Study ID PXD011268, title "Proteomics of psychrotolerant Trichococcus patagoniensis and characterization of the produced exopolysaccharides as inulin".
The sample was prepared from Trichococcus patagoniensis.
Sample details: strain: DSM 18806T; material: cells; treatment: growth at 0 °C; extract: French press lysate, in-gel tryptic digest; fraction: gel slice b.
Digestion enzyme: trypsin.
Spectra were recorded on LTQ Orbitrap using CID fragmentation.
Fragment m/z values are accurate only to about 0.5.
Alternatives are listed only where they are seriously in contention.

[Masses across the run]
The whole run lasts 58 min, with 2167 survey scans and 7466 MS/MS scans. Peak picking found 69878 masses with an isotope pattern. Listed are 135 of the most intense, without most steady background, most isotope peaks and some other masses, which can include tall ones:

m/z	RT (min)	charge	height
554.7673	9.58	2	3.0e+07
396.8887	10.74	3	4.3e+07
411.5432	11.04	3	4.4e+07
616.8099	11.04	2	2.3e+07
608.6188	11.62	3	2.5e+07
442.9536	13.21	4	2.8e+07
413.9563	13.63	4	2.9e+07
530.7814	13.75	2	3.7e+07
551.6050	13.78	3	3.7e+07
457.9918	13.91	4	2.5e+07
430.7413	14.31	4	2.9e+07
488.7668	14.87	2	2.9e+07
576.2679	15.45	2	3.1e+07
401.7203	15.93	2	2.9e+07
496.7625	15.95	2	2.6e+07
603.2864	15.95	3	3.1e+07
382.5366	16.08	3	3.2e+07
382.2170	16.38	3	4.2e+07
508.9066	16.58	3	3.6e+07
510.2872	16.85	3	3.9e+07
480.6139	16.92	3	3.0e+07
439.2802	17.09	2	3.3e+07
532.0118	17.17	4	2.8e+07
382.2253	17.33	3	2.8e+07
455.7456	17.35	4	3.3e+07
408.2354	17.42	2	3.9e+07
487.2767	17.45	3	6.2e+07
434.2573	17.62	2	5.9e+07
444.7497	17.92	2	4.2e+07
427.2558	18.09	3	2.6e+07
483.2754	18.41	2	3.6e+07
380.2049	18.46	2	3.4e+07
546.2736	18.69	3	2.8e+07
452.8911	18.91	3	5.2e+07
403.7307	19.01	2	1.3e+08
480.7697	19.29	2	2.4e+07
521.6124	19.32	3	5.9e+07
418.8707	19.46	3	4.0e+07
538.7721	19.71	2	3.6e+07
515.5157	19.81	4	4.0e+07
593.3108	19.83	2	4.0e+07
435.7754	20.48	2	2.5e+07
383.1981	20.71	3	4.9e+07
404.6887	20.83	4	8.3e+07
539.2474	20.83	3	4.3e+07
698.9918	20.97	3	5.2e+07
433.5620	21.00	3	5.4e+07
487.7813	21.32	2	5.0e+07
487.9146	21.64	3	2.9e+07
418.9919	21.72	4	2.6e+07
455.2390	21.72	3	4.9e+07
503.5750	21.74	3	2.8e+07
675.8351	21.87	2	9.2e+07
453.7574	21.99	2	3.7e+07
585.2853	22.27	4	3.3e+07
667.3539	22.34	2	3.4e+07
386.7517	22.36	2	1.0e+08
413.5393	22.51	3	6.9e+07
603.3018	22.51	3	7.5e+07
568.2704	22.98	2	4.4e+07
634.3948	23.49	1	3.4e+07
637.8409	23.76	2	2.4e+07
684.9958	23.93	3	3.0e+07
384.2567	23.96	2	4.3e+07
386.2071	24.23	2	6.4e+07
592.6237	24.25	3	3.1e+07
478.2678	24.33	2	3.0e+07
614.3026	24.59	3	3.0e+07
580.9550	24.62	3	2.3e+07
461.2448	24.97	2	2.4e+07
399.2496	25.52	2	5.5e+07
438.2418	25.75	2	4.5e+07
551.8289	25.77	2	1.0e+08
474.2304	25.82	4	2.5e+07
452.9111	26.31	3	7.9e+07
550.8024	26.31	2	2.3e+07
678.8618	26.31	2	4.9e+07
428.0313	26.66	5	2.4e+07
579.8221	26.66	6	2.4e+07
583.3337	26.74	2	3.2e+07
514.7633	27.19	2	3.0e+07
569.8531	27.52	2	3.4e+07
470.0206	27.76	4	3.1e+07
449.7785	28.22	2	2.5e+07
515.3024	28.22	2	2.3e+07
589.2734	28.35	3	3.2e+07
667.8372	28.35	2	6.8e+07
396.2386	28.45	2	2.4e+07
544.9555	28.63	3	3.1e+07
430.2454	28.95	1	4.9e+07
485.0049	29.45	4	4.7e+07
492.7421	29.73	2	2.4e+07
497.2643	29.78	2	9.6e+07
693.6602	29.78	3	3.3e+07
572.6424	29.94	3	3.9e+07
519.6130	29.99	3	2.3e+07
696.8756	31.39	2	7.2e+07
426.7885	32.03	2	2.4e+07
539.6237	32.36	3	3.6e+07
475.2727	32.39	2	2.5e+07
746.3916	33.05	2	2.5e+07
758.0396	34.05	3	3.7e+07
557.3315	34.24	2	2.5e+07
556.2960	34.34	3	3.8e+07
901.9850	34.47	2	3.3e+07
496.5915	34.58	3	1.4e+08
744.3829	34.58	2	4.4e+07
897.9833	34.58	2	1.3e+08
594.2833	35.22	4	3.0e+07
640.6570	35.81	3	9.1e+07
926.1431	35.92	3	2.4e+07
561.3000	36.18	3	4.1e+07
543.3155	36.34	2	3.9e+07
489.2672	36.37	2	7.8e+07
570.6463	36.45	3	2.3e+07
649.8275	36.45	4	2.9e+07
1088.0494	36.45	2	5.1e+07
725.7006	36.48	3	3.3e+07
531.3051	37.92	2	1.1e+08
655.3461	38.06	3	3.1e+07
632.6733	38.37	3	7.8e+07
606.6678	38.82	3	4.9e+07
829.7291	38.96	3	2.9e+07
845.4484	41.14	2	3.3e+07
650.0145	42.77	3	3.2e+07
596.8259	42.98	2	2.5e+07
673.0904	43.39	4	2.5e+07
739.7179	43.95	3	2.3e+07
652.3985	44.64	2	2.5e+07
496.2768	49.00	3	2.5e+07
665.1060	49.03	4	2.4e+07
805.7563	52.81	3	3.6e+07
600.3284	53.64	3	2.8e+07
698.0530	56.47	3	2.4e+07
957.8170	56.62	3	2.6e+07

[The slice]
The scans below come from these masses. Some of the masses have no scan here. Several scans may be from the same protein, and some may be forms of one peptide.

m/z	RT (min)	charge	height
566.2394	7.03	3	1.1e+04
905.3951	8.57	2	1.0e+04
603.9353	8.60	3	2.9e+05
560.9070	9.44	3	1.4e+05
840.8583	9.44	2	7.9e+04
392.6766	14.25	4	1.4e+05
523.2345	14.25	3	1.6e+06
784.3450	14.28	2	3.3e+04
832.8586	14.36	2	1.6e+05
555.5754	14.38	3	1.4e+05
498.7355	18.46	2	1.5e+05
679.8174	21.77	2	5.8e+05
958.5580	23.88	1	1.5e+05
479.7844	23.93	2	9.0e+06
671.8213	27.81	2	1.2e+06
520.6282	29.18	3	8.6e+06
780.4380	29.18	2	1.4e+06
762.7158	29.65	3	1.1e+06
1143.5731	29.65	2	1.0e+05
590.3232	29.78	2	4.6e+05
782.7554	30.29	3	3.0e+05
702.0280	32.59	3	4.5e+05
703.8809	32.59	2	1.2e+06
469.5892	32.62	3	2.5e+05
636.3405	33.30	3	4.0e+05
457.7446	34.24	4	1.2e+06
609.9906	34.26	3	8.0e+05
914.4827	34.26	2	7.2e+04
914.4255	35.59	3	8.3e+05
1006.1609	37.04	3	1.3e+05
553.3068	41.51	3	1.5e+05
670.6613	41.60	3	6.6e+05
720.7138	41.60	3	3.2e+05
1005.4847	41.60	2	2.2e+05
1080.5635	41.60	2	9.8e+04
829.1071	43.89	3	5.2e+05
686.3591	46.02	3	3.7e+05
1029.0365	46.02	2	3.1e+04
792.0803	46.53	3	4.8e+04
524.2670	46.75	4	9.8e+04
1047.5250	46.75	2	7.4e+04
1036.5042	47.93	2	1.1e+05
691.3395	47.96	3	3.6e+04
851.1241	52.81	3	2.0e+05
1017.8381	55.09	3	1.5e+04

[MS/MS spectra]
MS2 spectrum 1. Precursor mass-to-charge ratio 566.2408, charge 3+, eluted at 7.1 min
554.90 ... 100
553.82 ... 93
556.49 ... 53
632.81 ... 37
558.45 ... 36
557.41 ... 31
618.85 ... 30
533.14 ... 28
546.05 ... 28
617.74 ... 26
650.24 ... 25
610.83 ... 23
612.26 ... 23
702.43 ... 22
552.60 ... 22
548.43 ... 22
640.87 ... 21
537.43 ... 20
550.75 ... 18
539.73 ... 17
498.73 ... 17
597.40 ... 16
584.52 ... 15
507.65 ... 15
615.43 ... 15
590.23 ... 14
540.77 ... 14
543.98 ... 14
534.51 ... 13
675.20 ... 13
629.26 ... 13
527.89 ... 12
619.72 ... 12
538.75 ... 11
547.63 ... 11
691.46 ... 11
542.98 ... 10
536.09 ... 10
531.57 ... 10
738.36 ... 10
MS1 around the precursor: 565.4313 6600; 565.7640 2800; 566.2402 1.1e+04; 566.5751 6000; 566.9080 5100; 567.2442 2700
Call: AEM[+15.9949]QDM[+15.9949]QNSGNGQVR
Estimated confidence: 90%
Protein: Large ribosomal subunit assembly factor BipA (bipA, A0A2T5IRC9)
Peaks accounted for: y10++ at 553.82, b6 at 738.36

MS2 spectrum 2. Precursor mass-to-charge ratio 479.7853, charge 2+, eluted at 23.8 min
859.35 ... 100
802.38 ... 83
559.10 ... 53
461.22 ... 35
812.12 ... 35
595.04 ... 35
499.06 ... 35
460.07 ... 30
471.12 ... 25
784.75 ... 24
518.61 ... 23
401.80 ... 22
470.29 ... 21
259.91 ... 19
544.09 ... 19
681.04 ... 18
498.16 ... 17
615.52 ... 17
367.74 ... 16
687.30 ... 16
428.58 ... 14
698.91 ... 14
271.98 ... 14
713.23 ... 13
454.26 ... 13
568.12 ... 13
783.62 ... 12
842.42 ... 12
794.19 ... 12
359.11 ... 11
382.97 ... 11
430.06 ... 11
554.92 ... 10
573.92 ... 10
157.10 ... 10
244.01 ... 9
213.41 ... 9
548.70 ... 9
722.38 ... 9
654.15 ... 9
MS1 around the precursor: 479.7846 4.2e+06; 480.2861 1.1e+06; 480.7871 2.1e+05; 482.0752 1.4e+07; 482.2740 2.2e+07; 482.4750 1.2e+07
Call: VGDQVSLLK
Estimated confidence: 99%
Protein: Large ribosomal subunit assembly factor BipA (bipA, A0A2T5IRC9)
Peaks accounted for: y8 at 859.35, y7 at 802.38, y5 at 559.10, b8 at 812.12, b5 at 499.06, y4 at 460.07, y7++ at 401.80, y2 at 259.91, b7-H2O at 681.04, y6 at 687.30, b3 at 271.98, b6-H2O at 568.12, b8-H2O at 794.19, b4-NH3 at 382.97, y8++ at 430.06, b2 at 157.10, a3 at 244.01

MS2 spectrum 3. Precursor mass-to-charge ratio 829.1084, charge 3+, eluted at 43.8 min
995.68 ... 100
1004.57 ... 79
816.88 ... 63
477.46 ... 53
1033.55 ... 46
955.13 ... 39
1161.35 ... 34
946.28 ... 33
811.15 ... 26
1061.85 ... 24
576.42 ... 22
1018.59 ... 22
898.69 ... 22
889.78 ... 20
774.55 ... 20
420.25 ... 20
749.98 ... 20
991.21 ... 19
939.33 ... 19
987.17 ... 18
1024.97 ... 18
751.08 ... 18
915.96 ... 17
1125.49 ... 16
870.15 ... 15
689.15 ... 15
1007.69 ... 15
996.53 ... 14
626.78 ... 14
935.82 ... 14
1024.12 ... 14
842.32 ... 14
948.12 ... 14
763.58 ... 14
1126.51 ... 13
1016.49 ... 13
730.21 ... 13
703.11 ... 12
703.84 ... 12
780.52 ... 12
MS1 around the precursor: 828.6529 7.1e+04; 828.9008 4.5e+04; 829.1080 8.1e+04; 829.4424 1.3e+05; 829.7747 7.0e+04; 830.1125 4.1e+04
Call: QAMKDAGLTAPEIDEIILVGGSTR
Estimated confidence: 90%
Protein: Chaperone protein DnaK (dnaK, A0A2T5ILN3)
Peaks accounted for: y5 at 477.46, b20++ at 1033.55, y6 at 576.42, y4 at 420.25, y14++ at 749.98

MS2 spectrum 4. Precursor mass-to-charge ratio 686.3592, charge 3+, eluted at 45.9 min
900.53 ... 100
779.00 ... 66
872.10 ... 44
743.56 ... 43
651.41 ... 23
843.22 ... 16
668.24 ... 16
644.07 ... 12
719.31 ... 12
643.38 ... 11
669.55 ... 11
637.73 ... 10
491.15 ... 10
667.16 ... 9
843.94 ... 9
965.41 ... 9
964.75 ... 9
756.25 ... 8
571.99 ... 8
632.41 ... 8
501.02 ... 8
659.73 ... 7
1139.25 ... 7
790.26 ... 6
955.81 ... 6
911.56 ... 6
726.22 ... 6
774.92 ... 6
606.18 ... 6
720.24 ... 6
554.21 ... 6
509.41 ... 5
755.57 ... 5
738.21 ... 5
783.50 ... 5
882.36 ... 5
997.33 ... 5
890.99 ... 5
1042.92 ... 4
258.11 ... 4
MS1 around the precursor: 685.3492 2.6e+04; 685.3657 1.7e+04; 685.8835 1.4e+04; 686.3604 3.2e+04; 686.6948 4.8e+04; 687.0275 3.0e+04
Call: GAEGGEALANAVVKAIDENTK
Estimated confidence: 99%
Protein: Formate--tetrahydrofolate ligase (fhs, A0A2T5IKT3)
Peaks accounted for: y18++ at 900.53, y15++ at 779.00, y17++ at 872.10, y14++ at 743.56, y12++ at 651.41, y16++ at 843.22, y6 at 719.31, b15++ at 669.55, y4 at 491.15, b8-H2O at 667.16, y19++ at 965.41, b9 at 756.25, b7 at 571.99, b6 at 501.02, y7 at 790.26, b16++ at 726.22, b17-H2O++ at 774.92, y5 at 606.18, y6 isotope at 720.24, b7-H2O at 554.21, y9++ at 509.41, b9-H2O at 738.21, b3 at 258.11

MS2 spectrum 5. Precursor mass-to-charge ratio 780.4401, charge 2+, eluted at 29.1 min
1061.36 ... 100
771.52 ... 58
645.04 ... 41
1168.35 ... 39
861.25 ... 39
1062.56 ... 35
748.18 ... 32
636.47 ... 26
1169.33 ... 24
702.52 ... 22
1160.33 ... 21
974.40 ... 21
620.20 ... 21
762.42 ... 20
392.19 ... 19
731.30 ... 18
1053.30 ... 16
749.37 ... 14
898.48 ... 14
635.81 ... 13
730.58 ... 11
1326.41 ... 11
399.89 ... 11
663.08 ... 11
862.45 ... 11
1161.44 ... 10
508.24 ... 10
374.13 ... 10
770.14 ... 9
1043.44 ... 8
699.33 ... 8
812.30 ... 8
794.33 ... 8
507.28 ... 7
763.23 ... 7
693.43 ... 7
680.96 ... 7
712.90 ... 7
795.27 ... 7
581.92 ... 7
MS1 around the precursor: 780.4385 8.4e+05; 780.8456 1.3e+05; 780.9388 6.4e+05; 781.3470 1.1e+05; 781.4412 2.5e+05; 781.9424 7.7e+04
Relative to scan 2, this peptide measures about 601.31 Da heavier. Recurring here: scan 2's b8. Moved by the same mass, divided by the ion's charge: scan 2's y2 to 861.25 (y8 here), y4 to 1061.36 (y10 here), y5 to 1160.33 (y11 here), y7++ to 702.52 (y13++ here), y8++ to 730.58 (y14++ here).
Call: VGDQVSLLKLDGTSK
Estimated confidence: 99%
Protein: Large ribosomal subunit assembly factor BipA (bipA, A0A2T5IRC9)
Peaks accounted for: y10 at 1061.36, precursor-H2O++ at 771.52, y12++ at 645.04, b11 at 1168.35, y8 at 861.25, y10 isotope at 1062.56, y7 at 748.18, b11 isotope at 1169.33, y13++ at 702.52, y11 at 1160.33, y9 at 974.40, y6 at 620.20, y4 at 392.19, b10 at 1053.30, y7 isotope at 749.37, y12-H2O++ at 635.81, y14++ at 730.58, b13 at 1326.41, b4 at 399.89, y11 isotope at 1161.44, y10-H2O at 1043.44, b7 at 699.33, b8 at 812.30, b8-H2O at 794.33, y5 at 507.28, y13-H2O++ at 693.43, b7-H2O at 680.96

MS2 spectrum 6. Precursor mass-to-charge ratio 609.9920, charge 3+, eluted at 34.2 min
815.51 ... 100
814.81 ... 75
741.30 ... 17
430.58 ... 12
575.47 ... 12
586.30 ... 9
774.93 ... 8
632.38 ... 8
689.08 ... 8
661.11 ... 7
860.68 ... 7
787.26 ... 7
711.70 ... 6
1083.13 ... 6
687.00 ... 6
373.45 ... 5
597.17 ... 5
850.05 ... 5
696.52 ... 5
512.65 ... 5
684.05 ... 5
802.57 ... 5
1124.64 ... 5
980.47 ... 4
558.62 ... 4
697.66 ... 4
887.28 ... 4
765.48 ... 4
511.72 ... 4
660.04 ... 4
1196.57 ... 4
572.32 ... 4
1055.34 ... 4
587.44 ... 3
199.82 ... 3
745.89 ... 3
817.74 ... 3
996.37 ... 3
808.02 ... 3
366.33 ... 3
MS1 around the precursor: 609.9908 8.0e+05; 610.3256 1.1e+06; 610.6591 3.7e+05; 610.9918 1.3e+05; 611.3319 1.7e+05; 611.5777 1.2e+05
Call: AKFDEITYDLVERTK
Estimated confidence: 99%
Protein: Chaperone protein DnaK (dnaK, A0A2T5ILN3)
Peaks accounted for: y13++ at 814.81, y12++ at 741.30, y7++ at 430.58, y14+++ at 586.30, y5 at 632.38, y7 at 860.68, y6++ at 373.45, y11++ at 684.05, y9 at 1124.64, b10 at 1196.57

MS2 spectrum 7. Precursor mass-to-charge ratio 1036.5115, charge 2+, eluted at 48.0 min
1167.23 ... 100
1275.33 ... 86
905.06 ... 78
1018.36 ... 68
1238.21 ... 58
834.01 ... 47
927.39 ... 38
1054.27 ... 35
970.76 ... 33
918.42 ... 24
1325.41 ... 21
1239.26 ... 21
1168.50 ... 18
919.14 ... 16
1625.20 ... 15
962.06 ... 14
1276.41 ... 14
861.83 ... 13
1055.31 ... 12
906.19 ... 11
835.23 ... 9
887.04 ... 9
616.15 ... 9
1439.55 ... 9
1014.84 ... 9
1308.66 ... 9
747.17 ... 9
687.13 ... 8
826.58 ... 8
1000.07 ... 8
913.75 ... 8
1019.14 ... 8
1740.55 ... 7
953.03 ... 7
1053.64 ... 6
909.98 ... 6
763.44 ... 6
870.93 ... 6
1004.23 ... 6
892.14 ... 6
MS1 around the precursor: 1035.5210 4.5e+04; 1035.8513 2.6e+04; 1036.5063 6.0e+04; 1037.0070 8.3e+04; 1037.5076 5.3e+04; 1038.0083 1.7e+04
Call: SFDWYKQVIASNGEDLSI
Estimated confidence: 99%
Protein: 6-phospho-beta-glucosidase (C8U37_104112, A0A2T5INR2)
Peaks accounted for: b9 at 1167.23, y9 at 905.06, y10 at 1018.36, b10 at 1238.21, y8 at 834.01, b16++ at 927.39, b8 at 1054.27, b17++ at 970.76, b11 at 1325.41, b10 isotope at 1239.26, y16++ at 919.14, y15++ or b15-H2O++ at 861.83, b8 isotope at 1055.31, y9 isotope at 906.19, y9-H2O at 887.04, b12 at 1439.55, y7 at 747.17, y13++ at 687.13, y10-H2O at 1000.07, b15 at 1740.55, b15++ at 870.93

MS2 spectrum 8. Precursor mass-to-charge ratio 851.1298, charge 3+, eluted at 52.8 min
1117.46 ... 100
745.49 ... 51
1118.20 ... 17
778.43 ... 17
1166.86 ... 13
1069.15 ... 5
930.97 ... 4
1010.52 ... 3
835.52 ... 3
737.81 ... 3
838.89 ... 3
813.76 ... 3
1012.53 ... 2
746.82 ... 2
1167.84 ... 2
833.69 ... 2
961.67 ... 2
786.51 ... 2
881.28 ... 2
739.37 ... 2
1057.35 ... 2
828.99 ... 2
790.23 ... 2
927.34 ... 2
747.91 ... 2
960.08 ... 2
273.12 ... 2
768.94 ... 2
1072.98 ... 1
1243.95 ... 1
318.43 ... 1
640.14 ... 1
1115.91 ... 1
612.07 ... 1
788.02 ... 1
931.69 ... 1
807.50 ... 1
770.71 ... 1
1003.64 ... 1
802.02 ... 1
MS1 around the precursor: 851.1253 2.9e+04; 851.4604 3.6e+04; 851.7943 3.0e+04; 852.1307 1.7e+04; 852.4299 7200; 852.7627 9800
Call: AFVPLYVAEDSGIEEKIETIVTK
Estimated confidence: 90%
Protein: Formate--tetrahydrofolate ligase (fhs, A0A2T5IKT3)
Peaks accounted for: y20++ at 1117.46, y20+++ at 745.49, y21+++ at 778.43, y21++ at 1166.86, y19++ at 1069.15, y17++ at 930.97, y18++ at 1012.53, b14++ at 746.82, y7-NH3 at 786.51, y16++ at 881.28

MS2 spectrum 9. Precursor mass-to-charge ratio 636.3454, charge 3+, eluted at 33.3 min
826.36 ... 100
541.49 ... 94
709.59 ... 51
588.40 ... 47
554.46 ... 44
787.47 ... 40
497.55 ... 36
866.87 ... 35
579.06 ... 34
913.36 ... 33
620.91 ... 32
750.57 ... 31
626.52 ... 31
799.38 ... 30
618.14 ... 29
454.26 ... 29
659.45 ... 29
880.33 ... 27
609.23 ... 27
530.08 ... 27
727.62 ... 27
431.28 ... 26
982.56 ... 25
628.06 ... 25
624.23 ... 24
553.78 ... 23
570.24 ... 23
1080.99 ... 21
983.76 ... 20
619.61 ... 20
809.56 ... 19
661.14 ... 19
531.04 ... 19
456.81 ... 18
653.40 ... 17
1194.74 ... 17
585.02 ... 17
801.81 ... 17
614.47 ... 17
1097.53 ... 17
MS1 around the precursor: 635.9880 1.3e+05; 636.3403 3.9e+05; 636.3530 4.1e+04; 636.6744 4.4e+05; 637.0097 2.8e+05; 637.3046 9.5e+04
Call: VDKAVITVPAYFNDAQR
Estimated confidence: 70%
Protein: Chaperone protein DnaK (dnaK, A0A2T5ILN3), if the peptide is right
Peaks accounted for: y9++ at 541.49, b7-H2O or b13++ at 709.59, b16++ at 866.87, y7 at 913.36, y6 at 750.57, b6 at 626.52, b7 at 727.62

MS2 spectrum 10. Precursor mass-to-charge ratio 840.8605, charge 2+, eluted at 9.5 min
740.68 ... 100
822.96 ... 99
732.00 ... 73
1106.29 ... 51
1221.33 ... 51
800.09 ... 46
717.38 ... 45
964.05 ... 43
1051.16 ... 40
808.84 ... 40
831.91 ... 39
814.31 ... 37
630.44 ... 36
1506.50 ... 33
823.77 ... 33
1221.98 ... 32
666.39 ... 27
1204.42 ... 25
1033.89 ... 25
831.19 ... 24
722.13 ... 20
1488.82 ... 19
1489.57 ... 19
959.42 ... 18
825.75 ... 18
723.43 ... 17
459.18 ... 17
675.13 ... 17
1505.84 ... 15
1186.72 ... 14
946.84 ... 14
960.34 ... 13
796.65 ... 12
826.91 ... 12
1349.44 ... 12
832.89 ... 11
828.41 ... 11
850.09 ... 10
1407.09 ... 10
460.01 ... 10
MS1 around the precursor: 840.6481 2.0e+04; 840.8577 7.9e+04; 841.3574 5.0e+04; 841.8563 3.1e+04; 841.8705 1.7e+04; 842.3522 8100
Call: AEMQDM[+15.9949]QNSGNGQVR
Estimated confidence: 99%
Protein: Large ribosomal subunit assembly factor BipA (bipA, A0A2T5IRC9)
Peaks accounted for: y13++ at 740.68, y10 at 1106.29, y11 at 1221.33, y7 at 717.38, b8 at 964.05, b9 at 1051.16, precursor-H2O++ at 831.91, y6 at 630.44, b14 at 1506.50, y12-H2O++ at 666.39, b11-H2O or y11-NH3 at 1204.42, y8 at 831.19, b6 at 722.13, y9 at 959.42, y4 at 459.18, y12++ at 675.13, y9 isotope at 960.34, y12 at 1349.44, b7 at 850.09

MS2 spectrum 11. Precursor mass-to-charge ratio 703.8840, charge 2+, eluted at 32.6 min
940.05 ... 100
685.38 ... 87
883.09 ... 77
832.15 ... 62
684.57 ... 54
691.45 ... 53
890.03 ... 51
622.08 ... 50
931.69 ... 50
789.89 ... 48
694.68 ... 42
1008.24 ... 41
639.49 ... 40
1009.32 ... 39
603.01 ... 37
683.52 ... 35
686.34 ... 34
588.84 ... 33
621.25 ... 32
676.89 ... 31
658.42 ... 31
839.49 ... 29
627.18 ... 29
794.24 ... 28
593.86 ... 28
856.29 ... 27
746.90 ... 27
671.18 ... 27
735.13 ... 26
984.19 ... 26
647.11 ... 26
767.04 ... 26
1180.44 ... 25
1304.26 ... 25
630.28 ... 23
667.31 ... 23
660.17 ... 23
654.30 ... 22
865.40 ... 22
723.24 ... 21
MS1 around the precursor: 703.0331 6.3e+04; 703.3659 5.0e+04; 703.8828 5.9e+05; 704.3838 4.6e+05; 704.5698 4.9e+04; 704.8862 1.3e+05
Call: ILDAEAATAQYLK
Estimated confidence: 99%
Protein: Phosphohistidine phosphatase SixA (C8U37_11024, A0A2T5IJW8)
Peaks accounted for: y5 at 622.08, precursor-H2O++ at 694.68, y7 at 794.24, b9 at 856.29, b10 at 984.19, y12++ at 647.11, y11 at 1180.44, y8 at 865.40, y6 at 723.24

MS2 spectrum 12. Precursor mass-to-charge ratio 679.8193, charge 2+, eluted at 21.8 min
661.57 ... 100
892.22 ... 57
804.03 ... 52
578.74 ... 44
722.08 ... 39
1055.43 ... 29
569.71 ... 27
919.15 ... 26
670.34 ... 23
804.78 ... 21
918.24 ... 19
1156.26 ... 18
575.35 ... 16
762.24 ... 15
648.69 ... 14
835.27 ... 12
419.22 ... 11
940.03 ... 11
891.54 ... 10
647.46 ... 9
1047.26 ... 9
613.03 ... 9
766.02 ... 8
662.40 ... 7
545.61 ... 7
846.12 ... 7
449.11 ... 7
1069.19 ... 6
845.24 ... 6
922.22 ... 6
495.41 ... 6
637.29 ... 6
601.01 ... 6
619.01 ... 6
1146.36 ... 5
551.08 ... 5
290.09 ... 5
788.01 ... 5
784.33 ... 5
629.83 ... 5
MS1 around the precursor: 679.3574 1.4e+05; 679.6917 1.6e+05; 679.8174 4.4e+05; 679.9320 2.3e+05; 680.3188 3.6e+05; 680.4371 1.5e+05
Call: TTTYGIM[+15.9949]GVEDR
Estimated confidence: 99%
Protein: Large ribosomal subunit assembly factor BipA (bipA, A0A2T5IRC9)
Peaks accounted for: y8 at 892.22, y10++ at 578.74, y6 at 722.08, y9 at 1055.43, y10-H2O++ at 569.71, y10 at 1156.26, y5 at 575.35, y7 at 835.27, y3 at 419.22, b7-H2O at 766.02, b4-H2O at 449.11, b10 at 1069.19, b9-H2O at 922.22, b6 at 637.29, b6-H2O at 619.01, y2 at 290.09, b7 at 784.33

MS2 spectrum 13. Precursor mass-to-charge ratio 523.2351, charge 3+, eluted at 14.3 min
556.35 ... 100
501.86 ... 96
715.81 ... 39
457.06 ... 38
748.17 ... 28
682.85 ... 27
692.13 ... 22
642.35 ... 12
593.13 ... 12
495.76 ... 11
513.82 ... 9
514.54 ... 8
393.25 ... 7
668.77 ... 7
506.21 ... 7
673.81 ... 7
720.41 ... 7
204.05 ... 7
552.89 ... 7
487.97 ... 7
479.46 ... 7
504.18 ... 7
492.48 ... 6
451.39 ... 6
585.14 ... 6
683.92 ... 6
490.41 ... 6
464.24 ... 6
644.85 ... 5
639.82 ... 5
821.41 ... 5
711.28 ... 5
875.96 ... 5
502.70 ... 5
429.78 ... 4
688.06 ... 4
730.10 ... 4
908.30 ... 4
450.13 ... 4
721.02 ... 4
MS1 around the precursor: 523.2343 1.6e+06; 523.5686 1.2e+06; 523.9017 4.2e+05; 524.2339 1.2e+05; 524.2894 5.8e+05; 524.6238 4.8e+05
Call: HM[+15.9949]GDAGYKVEMEGK
Estimated confidence: 99%
Protein: Chaperone protein DnaK (dnaK, A0A2T5ILN3)
Peaks accounted for: y10++ at 556.35, y13++ at 715.81, b4 at 457.06, b7 at 748.17, b12++ at 682.85, y6 at 692.13, y12++ at 642.35, y5 at 593.13, y2 at 204.05, b10++ at 552.89, b6 at 585.14, y4 at 464.24, b13++ at 711.28

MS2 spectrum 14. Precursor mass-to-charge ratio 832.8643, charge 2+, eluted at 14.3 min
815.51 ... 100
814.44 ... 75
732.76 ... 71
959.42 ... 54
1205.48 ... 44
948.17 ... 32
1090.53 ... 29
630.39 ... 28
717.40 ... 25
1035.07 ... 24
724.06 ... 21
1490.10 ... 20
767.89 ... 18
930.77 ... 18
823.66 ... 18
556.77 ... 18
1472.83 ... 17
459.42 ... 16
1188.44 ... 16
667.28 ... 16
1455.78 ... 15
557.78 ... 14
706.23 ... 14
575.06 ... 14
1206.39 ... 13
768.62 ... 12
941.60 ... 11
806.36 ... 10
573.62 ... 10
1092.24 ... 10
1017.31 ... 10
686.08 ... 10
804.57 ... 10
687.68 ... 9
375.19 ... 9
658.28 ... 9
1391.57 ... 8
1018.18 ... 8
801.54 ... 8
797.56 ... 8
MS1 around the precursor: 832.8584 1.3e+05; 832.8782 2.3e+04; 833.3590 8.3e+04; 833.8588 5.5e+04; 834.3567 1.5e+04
Against scan 10, the neutral mass is about 15.99 Da lighter. Shared peaks include scan 10's y4, y6, y7 and y9. Moved by the same mass, divided by the ion's charge: scan 10's b6 to 706.23, b8 to 948.17, y10 to 1090.53, y11 to 1205.48, y12++ to 667.28.
Call: AEMQDMQNSGNGQVR
Estimated confidence: 99%
Protein: Large ribosomal subunit assembly factor BipA (bipA, A0A2T5IRC9)
Peaks accounted for: y13++ at 732.76, y9 at 959.42, y11 at 1205.48, b8 at 948.17, y10 at 1090.53, y6 at 630.39, y7 at 717.40, precursor-H2O++ at 823.66, y4 at 459.42, b11-H2O or y11-NH3 at 1188.44, y12++ at 667.28, b6 at 706.23, b5 at 575.06, b10 at 1092.24, b9-H2O at 1017.31, y12-H2O++ at 658.28, b13 at 1391.57, y14++ at 797.56

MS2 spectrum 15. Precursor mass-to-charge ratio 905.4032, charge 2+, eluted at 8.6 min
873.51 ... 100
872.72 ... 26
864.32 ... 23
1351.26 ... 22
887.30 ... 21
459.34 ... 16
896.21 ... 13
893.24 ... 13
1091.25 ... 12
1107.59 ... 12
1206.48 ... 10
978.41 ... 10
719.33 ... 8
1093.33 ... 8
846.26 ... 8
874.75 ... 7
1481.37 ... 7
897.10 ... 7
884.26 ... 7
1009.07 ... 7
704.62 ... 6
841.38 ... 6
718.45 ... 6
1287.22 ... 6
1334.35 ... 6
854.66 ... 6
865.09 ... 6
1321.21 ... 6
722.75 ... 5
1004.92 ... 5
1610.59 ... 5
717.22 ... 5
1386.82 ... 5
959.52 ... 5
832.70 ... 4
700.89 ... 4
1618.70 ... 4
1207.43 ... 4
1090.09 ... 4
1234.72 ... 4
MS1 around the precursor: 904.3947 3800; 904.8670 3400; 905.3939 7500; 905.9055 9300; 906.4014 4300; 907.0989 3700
Call: KAEM[+15.9949]QDMQNSGN[+0.9840]GQVR
Estimated confidence: 90%
Other contenders: KAEM[+15.9949]QDMQN[+0.9840]SGNGQVR, probability 5%
The peaks do not settle the modification site.
Protein: Large ribosomal subunit assembly factor BipA (bipA, A0A2T5IRC9)
Peaks accounted for (top candidate): b12 at 1351.26, y4 at 459.34, precursor-H2O++ at 896.21, y10 at 1091.25, y11 at 1206.48, b8 at 978.41, b6 at 719.33, y15++ at 841.38, y7 at 718.45, y14 at 1610.59, b15-NH3 at 1618.70, y11 isotope at 1207.43

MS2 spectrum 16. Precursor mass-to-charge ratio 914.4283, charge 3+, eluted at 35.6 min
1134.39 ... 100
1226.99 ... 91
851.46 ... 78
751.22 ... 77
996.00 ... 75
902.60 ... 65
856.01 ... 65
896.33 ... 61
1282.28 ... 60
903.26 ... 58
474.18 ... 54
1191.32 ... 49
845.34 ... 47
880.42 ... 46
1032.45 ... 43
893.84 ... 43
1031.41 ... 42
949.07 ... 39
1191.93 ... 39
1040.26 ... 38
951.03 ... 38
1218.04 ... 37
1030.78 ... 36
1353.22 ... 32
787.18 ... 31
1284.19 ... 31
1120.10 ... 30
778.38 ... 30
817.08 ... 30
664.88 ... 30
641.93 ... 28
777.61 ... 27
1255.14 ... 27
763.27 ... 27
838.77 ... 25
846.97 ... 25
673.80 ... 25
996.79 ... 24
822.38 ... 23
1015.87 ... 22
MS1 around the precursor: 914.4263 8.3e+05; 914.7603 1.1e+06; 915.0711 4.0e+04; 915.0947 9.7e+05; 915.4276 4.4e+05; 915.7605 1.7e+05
Call: ALREDFLWGGATAANQC[+57.0215]EGGYNAGGR
Estimated confidence: 99%
Protein: 6-phospho-beta-glucosidase (C8U37_104112, A0A2T5INR2)
Peaks accounted for: b21++ at 1134.39, b23++ at 1226.99, b16++ at 851.46, y8 at 751.22, b18++ at 996.00, y18++ at 856.01, y12 at 1282.28, y5 at 474.18, b22++ at 1191.32, b7 at 845.34, y9 at 880.42, b8 at 1031.41, y19++ at 949.07, y10 at 1040.26, b15++ at 787.18, b25++ at 1284.19, b15-H2O++ at 778.38, y12++ at 641.93, y15++ at 763.27, y18-H2O++ or y24-H2O+++ at 846.97, b19-NH3++ or b19-H2O++ at 1015.87

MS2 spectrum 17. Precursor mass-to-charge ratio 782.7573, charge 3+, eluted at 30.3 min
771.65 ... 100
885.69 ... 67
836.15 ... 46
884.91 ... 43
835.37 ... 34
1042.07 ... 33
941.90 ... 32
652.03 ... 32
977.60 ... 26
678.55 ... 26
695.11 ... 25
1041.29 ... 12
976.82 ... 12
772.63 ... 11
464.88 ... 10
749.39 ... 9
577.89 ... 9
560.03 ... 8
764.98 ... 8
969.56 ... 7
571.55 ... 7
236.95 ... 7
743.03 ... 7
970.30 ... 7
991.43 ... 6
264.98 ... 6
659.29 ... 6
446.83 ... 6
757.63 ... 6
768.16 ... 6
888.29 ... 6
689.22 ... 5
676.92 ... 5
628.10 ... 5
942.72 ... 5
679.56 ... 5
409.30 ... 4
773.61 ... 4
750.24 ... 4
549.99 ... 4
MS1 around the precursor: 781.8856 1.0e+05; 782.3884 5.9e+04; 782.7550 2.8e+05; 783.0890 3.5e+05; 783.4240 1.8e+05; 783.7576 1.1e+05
Call: TYEAIVKGETIPRPGVPESFR
Estimated confidence: 99%
Protein: DNA-directed RNA polymerase subunit beta (rpoB, A0A2T5IJE2)
Peaks accounted for: y14++ at 771.65, y16++ at 884.91, y15++ at 835.37, y19++ at 1042.07, y17++ at 941.90, b12++ at 652.03, y12++ at 678.55, y18++ at 976.82, b4 at 464.88, b5 at 577.89, b5-H2O at 560.03, b18++ at 969.56, a2 at 236.95, b9 at 991.43, b2 at 264.98, y8 at 888.29, b6 at 676.92

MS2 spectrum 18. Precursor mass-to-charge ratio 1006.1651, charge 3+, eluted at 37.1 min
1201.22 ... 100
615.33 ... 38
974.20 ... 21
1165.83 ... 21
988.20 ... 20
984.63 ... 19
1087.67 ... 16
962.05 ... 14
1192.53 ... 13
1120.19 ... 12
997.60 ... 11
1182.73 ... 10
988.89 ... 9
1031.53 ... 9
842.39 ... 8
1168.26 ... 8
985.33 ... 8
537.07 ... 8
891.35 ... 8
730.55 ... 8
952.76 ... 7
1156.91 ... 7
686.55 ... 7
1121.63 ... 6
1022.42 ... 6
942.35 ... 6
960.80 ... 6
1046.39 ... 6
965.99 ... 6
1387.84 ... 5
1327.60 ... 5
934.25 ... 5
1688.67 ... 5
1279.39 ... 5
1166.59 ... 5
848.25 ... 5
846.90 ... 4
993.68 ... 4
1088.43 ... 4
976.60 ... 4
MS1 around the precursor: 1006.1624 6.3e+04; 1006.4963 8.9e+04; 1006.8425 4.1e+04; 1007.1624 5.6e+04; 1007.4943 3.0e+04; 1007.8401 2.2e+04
Call: DVLVTPDTKTDEQGNDYGLIGVAPPMDR
Estimated confidence: 60%
Protein: Zinc metalloprotease (C8U37_1099, A0A2T5IK96), if the peptide is right
Peaks accounted for: b23++ at 1201.22, y5 at 615.33, y18++ at 974.20, b22++ at 1165.83, y27-H2O+++ at 962.05, b23-H2O++ at 1192.53, b19++ at 1031.53, y8 at 842.39, y6 at 686.55, b19-H2O++ at 1022.42

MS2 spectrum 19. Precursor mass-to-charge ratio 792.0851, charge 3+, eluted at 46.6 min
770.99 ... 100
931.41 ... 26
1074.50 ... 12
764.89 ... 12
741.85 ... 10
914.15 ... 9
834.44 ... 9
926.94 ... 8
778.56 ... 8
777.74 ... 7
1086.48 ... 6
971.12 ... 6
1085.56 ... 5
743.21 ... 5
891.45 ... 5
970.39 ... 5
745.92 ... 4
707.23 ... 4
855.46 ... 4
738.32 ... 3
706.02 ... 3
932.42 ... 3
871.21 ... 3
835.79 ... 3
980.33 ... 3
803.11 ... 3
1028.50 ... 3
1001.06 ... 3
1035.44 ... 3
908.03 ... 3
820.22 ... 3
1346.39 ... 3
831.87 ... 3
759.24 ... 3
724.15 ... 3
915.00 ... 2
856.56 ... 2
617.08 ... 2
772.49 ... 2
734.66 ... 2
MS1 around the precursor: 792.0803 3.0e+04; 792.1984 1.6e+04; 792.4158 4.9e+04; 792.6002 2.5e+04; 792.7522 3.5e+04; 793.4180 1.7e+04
Call: GM[+15.9949]TELSAEERLLHAIFGEKAR
Estimated confidence: 99%
Protein: DNA-directed RNA polymerase subunit beta (rpoB, A0A2T5IJE2)
Peaks accounted for: y16++ at 914.15, b15++ at 834.44, b14++ at 777.74, y19++ at 1085.56, y8 at 891.45, y17++ at 970.39, y6 at 707.23, y9 at 1028.50, b18++ at 1001.06, b16++ at 908.03

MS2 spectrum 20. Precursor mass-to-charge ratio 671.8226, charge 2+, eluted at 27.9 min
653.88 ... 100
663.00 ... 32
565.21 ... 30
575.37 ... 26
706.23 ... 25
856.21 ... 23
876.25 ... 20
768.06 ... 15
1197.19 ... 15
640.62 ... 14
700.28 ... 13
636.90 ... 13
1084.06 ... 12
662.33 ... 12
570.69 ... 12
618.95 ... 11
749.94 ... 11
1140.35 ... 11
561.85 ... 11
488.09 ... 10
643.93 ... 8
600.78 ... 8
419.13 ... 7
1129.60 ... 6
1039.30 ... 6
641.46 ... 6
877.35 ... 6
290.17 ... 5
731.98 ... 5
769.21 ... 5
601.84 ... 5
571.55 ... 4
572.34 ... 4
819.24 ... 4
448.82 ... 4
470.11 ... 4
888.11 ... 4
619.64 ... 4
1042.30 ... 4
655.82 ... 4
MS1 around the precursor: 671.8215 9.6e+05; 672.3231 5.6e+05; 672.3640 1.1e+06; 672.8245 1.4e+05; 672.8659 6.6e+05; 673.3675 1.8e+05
Compared with scan 12, this peptide measures about 15.99 Da lighter. Recurring here: that scan's y2, y3 and y5. Moved by the same mass: scan 12's b7 to 768.06, y6 to 706.23, y7 to 819.24, y8 to 876.25, y9 to 1039.30.
Call: TTTYGIMGVEDR
Estimated confidence: 99%
Protein: Large ribosomal subunit assembly factor BipA (bipA, A0A2T5IRC9)
Peaks accounted for: precursor-H2O++ at 663.00, y5 at 575.37, y6 at 706.23, y8 at 876.25, b7 at 768.06, y10++ at 570.69, b6-H2O at 618.95, y10 at 1140.35, y10-H2O++ at 561.85, y3 at 419.13, y9 at 1039.30, y8 isotope at 877.35, y2 at 290.17, b7 isotope at 769.21, y7 at 819.24

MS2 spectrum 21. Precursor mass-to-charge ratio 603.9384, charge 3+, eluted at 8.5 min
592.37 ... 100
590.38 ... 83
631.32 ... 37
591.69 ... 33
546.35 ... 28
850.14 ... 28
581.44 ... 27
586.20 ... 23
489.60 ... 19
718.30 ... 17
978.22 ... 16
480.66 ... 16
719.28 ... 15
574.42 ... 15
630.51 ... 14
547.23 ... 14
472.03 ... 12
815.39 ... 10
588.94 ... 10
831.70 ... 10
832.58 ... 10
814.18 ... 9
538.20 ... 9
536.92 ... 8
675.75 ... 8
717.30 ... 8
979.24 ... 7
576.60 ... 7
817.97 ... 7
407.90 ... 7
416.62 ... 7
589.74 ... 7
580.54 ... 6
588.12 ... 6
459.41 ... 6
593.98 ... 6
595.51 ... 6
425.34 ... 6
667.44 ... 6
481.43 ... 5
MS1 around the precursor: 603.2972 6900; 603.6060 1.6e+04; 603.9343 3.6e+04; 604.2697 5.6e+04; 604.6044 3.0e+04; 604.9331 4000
Call: KAEM[+15.9949]QDMQNSGN[+0.9840]GQVR
Estimated confidence: 85%
Other contenders: KAEM[+15.9949]QDMQNSGNGQ[+0.9840]VR, probability 10%
The peaks do not settle the modification site.
Protein: Large ribosomal subunit assembly factor BipA (bipA, A0A2T5IRC9)
Peaks accounted for (top candidate): b10++ at 590.38, y6 at 631.32, y10++ at 546.35, b7 at 850.14, b10-H2O++ at 581.44, b5-H2O at 586.20, b8++ at 489.60, y7 at 718.30, b8 at 978.22, y9++ or b8-H2O++ at 480.66, y5 at 574.42, y8-NH3 at 815.39, b8 isotope at 979.24

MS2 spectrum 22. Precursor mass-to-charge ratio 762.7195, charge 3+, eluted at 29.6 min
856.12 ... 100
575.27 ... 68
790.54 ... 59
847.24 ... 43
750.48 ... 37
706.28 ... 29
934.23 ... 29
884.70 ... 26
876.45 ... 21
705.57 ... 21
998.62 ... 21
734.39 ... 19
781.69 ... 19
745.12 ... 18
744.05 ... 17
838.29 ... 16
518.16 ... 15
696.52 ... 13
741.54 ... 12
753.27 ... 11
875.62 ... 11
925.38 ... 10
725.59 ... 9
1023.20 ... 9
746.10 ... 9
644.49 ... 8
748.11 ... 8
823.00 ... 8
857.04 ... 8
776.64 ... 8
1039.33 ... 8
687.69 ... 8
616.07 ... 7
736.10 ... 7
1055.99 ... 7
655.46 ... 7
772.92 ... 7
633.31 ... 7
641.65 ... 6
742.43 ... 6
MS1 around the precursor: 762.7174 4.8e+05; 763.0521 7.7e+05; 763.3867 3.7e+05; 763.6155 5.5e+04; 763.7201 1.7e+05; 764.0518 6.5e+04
Compared with scan 20, the neutral mass is about 943.51 Da heavier. Recurring here: that scan's y5, y6, y8 and y9.
Call: GALVSTETGKTTTYGIMGVEDR
Estimated confidence: 90%
Protein: Large ribosomal subunit assembly factor BipA (bipA, A0A2T5IRC9)
Peaks accounted for: b17++ at 856.12, y5 at 575.27, y6 at 706.28, y8 at 876.45, b15++ at 734.39, y4 at 518.16, b15-H2O++ at 725.59, y19++ at 1023.20, y9 at 1039.33, y13++ at 736.10

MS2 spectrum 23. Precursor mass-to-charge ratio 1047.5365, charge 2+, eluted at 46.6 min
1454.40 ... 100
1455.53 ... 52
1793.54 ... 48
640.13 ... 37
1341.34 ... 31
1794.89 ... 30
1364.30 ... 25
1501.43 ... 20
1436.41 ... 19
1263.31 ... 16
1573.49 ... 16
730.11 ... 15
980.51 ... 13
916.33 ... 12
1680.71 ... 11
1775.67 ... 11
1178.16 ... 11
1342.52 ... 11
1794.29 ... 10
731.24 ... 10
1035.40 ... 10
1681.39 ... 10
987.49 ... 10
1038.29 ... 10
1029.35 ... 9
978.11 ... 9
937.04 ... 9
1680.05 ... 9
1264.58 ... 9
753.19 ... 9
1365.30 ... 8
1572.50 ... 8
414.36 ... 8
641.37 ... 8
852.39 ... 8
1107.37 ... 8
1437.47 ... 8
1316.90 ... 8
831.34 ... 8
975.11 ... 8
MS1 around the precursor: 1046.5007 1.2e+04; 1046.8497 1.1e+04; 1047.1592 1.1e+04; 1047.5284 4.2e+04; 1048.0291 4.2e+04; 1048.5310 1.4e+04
Call: GYGIMAHTFEAYLPELPGK
Estimated confidence: 90%
Protein: Large ribosomal subunit assembly factor BipA (bipA, A0A2T5IRC9)
Peaks accounted for: b13 at 1454.40, b13 isotope at 1455.53, b16 at 1793.54, y6 at 640.13, b12 at 1341.34, y12 at 1364.30, y13 at 1501.43, b13-H2O at 1436.41, y11 at 1263.31, b7 at 730.11, y8 at 916.33, b15 at 1680.71, b16-H2O at 1775.67, b11 at 1178.16, b12 isotope at 1342.52, y9 at 987.49, precursor-H2O++ at 1038.29, b9 at 978.11, y7 at 753.19, y12 isotope at 1365.30, y14 at 1572.50, y15++ at 852.39, b10 at 1107.37, b13-H2O isotope at 1437.47, b8 at 831.34

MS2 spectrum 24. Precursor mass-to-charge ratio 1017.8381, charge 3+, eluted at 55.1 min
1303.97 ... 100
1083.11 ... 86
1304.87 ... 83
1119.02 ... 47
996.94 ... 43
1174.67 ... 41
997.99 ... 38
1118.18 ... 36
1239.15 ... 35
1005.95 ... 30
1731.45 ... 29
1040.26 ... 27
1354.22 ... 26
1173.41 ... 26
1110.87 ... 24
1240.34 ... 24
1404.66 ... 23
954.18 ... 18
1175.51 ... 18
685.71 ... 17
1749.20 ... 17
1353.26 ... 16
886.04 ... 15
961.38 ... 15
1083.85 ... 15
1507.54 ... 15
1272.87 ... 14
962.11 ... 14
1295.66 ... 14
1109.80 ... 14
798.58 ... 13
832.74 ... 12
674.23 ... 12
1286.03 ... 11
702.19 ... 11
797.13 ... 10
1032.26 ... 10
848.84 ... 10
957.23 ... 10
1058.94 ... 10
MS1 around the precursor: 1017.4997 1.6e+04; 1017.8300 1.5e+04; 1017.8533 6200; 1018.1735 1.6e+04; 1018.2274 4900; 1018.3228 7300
Call: no peptide assigned

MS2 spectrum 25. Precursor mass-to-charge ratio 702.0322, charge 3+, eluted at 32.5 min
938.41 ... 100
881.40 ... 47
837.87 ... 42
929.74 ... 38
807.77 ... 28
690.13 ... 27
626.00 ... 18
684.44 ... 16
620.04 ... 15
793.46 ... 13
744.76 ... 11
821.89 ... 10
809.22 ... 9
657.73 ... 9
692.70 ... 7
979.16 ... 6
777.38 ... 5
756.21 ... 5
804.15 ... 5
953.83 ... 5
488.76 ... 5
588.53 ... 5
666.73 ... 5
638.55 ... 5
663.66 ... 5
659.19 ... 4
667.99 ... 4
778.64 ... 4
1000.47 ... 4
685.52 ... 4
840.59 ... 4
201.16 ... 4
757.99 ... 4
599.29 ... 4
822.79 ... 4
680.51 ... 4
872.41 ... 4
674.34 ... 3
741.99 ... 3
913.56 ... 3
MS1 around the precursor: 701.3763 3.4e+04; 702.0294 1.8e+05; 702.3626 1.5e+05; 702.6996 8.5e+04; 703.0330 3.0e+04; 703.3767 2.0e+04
Call: DLNSGENVEAVKAGFANLQK
Estimated confidence: 99%
Protein: Formate--tetrahydrofolate ligase (fhs, A0A2T5IKT3)
Peaks accounted for: y18++ at 938.41, y17++ at 881.40, y16++ at 837.87, y18-H2O++ at 929.74, y18+++ at 626.00, b12-H2O++ or y18-H2O+++ at 620.04, y14++ at 744.76, y15++ at 809.22, y19-H2O+++ at 657.73, y7 at 777.38, y9++ at 488.76, y12++ at 638.55, a2 at 201.16, b6-NH3 at 599.29

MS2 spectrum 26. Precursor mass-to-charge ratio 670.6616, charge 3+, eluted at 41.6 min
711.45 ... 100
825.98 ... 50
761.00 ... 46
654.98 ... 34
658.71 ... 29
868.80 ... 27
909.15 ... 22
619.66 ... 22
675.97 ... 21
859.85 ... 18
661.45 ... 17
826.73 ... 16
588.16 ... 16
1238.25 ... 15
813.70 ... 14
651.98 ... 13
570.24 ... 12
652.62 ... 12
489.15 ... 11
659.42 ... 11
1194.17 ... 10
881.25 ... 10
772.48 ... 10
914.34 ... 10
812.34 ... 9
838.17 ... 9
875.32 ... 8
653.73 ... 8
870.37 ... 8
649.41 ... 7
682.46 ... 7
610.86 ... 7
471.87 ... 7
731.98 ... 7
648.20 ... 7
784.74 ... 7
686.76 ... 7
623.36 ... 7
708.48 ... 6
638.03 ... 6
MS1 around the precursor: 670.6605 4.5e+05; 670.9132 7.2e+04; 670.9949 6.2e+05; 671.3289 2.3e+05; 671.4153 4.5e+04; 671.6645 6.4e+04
Call: M[+15.9949]QNTFDQIDELAVNTVR
Estimated confidence: 90%
Protein: Transketolase (C8U37_11523, A0A2T5IGH8)
Peaks accounted for: b12++ at 711.45, b15++ at 868.80, b10++ at 619.66, y5 at 588.16, b10 at 1238.25, y5-H2O at 570.24, y4 at 489.15, y6 at 659.42, b7 at 881.25, y7 at 772.48, b10-H2O++ at 610.86, y12++ at 686.76, b5 at 638.03

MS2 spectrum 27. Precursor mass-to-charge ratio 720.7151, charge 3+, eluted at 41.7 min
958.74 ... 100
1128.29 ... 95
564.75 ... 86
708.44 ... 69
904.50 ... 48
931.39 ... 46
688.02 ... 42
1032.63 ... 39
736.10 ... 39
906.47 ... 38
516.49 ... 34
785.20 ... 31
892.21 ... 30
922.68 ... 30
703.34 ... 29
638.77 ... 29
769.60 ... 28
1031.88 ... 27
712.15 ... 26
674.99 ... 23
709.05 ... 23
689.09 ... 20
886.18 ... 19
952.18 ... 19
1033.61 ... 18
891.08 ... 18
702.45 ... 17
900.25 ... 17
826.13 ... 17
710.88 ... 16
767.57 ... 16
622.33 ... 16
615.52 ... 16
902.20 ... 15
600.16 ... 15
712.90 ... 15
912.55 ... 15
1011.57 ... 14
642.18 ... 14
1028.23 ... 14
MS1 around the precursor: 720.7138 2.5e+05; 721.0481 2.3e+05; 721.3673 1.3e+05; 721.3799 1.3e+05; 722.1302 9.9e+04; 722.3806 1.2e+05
Call: QAVPLINPQAPFVGTGMEYK
Estimated confidence: 90%
Protein: DNA-directed RNA polymerase subunit beta (rpoB, A0A2T5IJE2)
Peaks accounted for: y10 at 1128.29, y10++ at 564.75, y17++ at 931.39, b10 at 1032.63, b7 at 736.10, b10++ or y9++ at 516.49, y7 at 785.20, b12++ at 638.77, b10 isotope at 1033.61, b15++ at 767.57, b6 at 622.33, y11++ at 600.16, y13++ at 712.90

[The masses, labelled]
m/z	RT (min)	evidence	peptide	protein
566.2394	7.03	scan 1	AEM[+15.9949]QDM[+15.9949]QNSGNGQVR	bipA
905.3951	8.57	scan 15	KAEM[+15.9949]QDMQNSGN[+0.9840]GQVR (site uncertain)	bipA
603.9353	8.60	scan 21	KAEM[+15.9949]QDMQNSGN[+0.9840]GQVR (site uncertain)	bipA
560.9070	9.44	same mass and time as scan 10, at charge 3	AEMQDM[+15.9949]QNSGNGQVR	bipA
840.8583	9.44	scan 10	AEMQDM[+15.9949]QNSGNGQVR	bipA
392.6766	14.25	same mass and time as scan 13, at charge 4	HM[+15.9949]GDAGYKVEMEGK	dnaK
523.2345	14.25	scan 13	HM[+15.9949]GDAGYKVEMEGK	dnaK
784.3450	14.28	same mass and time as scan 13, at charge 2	HM[+15.9949]GDAGYKVEMEGK	dnaK
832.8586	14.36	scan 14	AEMQDMQNSGNGQVR	bipA
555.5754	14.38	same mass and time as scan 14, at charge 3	AEMQDMQNSGNGQVR	bipA
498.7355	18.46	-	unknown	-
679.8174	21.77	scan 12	TTTYGIM[+15.9949]GVEDR	bipA
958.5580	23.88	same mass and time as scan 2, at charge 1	VGDQVSLLK	bipA
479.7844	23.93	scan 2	VGDQVSLLK	bipA
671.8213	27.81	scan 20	TTTYGIMGVEDR	bipA
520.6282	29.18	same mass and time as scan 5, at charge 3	VGDQVSLLKLDGTSK	bipA
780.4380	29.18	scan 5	VGDQVSLLKLDGTSK	bipA
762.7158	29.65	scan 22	GALVSTETGKTTTYGIMGVEDR	bipA
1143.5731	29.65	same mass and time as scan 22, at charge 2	GALVSTETGKTTTYGIMGVEDR	bipA
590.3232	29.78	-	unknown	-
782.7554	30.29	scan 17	TYEAIVKGETIPRPGVPESFR	rpoB
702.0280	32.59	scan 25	DLNSGENVEAVKAGFANLQK	fhs
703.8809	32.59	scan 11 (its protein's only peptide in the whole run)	ILDAEAATAQYLK	Phosphohistidine phosphatase SixA (A0A2T5IJW8) (rests on one peptide)
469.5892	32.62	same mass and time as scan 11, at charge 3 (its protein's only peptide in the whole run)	ILDAEAATAQYLK	Phosphohistidine phosphatase SixA (A0A2T5IJW8) (rests on one peptide)
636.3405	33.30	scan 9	VDKAVITVPAYFNDAQR (uncertain)	dnaK, if the peptide is right
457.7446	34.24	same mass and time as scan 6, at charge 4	AKFDEITYDLVERTK	dnaK
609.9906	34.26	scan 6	AKFDEITYDLVERTK	dnaK
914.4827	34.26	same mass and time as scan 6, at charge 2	AKFDEITYDLVERTK	dnaK
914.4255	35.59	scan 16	ALREDFLWGGATAANQC[+57.0215]EGGYNAGGR	6-phospho-beta-glucosidase (A0A2T5INR2)
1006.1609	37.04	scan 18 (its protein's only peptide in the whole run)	DVLVTPDTKTDEQGNDYGLIGVAPPMDR (uncertain)	Zinc metalloprotease (A0A2T5IK96), if the peptide is right (rests on one peptide)
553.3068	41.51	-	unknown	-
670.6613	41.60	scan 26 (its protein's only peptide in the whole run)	M[+15.9949]QNTFDQIDELAVNTVR	Transketolase (A0A2T5IGH8) (rests on one peptide)
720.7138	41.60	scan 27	QAVPLINPQAPFVGTGMEYK	rpoB
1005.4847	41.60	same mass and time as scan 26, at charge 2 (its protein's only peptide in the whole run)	M[+15.9949]QNTFDQIDELAVNTVR	Transketolase (A0A2T5IGH8) (rests on one peptide)
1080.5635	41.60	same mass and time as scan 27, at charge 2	QAVPLINPQAPFVGTGMEYK	rpoB
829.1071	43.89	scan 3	QAMKDAGLTAPEIDEIILVGGSTR	dnaK
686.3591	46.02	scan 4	GAEGGEALANAVVKAIDENTK	fhs
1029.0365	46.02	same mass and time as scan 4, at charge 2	GAEGGEALANAVVKAIDENTK	fhs
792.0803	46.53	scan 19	GM[+15.9949]TELSAEERLLHAIFGEKAR	rpoB
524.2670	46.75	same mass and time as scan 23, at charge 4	GYGIMAHTFEAYLPELPGK	bipA
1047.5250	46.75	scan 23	GYGIMAHTFEAYLPELPGK	bipA
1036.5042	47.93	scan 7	SFDWYKQVIASNGEDLSI	6-phospho-beta-glucosidase (A0A2T5INR2)
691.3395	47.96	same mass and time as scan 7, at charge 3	SFDWYKQVIASNGEDLSI	6-phospho-beta-glucosidase (A0A2T5INR2)
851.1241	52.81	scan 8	AFVPLYVAEDSGIEEKIETIVTK	fhs
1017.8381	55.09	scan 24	unknown	-

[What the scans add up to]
- Scans 1, 2, 5, 10, 12, 14, 15, 20, 21, 22 and 23: 7 peptides of Large ribosomal subunit assembly factor BipA (bipA, A0A2T5IRC9). These scans cover residues 237-251, 427-442, 465-483 and 490-511 of its 612 residues.
- Scans 3, 6 and 13: 3 peptides of Chaperone protein DnaK (dnaK, A0A2T5ILN3). These scans cover residues 70-83, 274-288 and 293-316 of its 606 residues. Scan 9 may belong here too.
- Scans 4, 8 and 25: 3 peptides of Formate--tetrahydrofolate ligase (fhs, A0A2T5IKT3). These scans cover residues 344-363 and 413-456 of its 558 residues.
- Scans 7 and 16: 2 peptides of 6-phospho-beta-glucosidase (C8U37_104112, A0A2T5INR2). These scans cover residues 2-27 and 459-476 of its 476 residues.
- Scans 17, 19 and 27: 3 peptides of DNA-directed RNA polymerase subunit beta (rpoB, A0A2T5IJE2). These scans cover residues 650-669, 846-866 and 1105-1125 of its 1175 residues.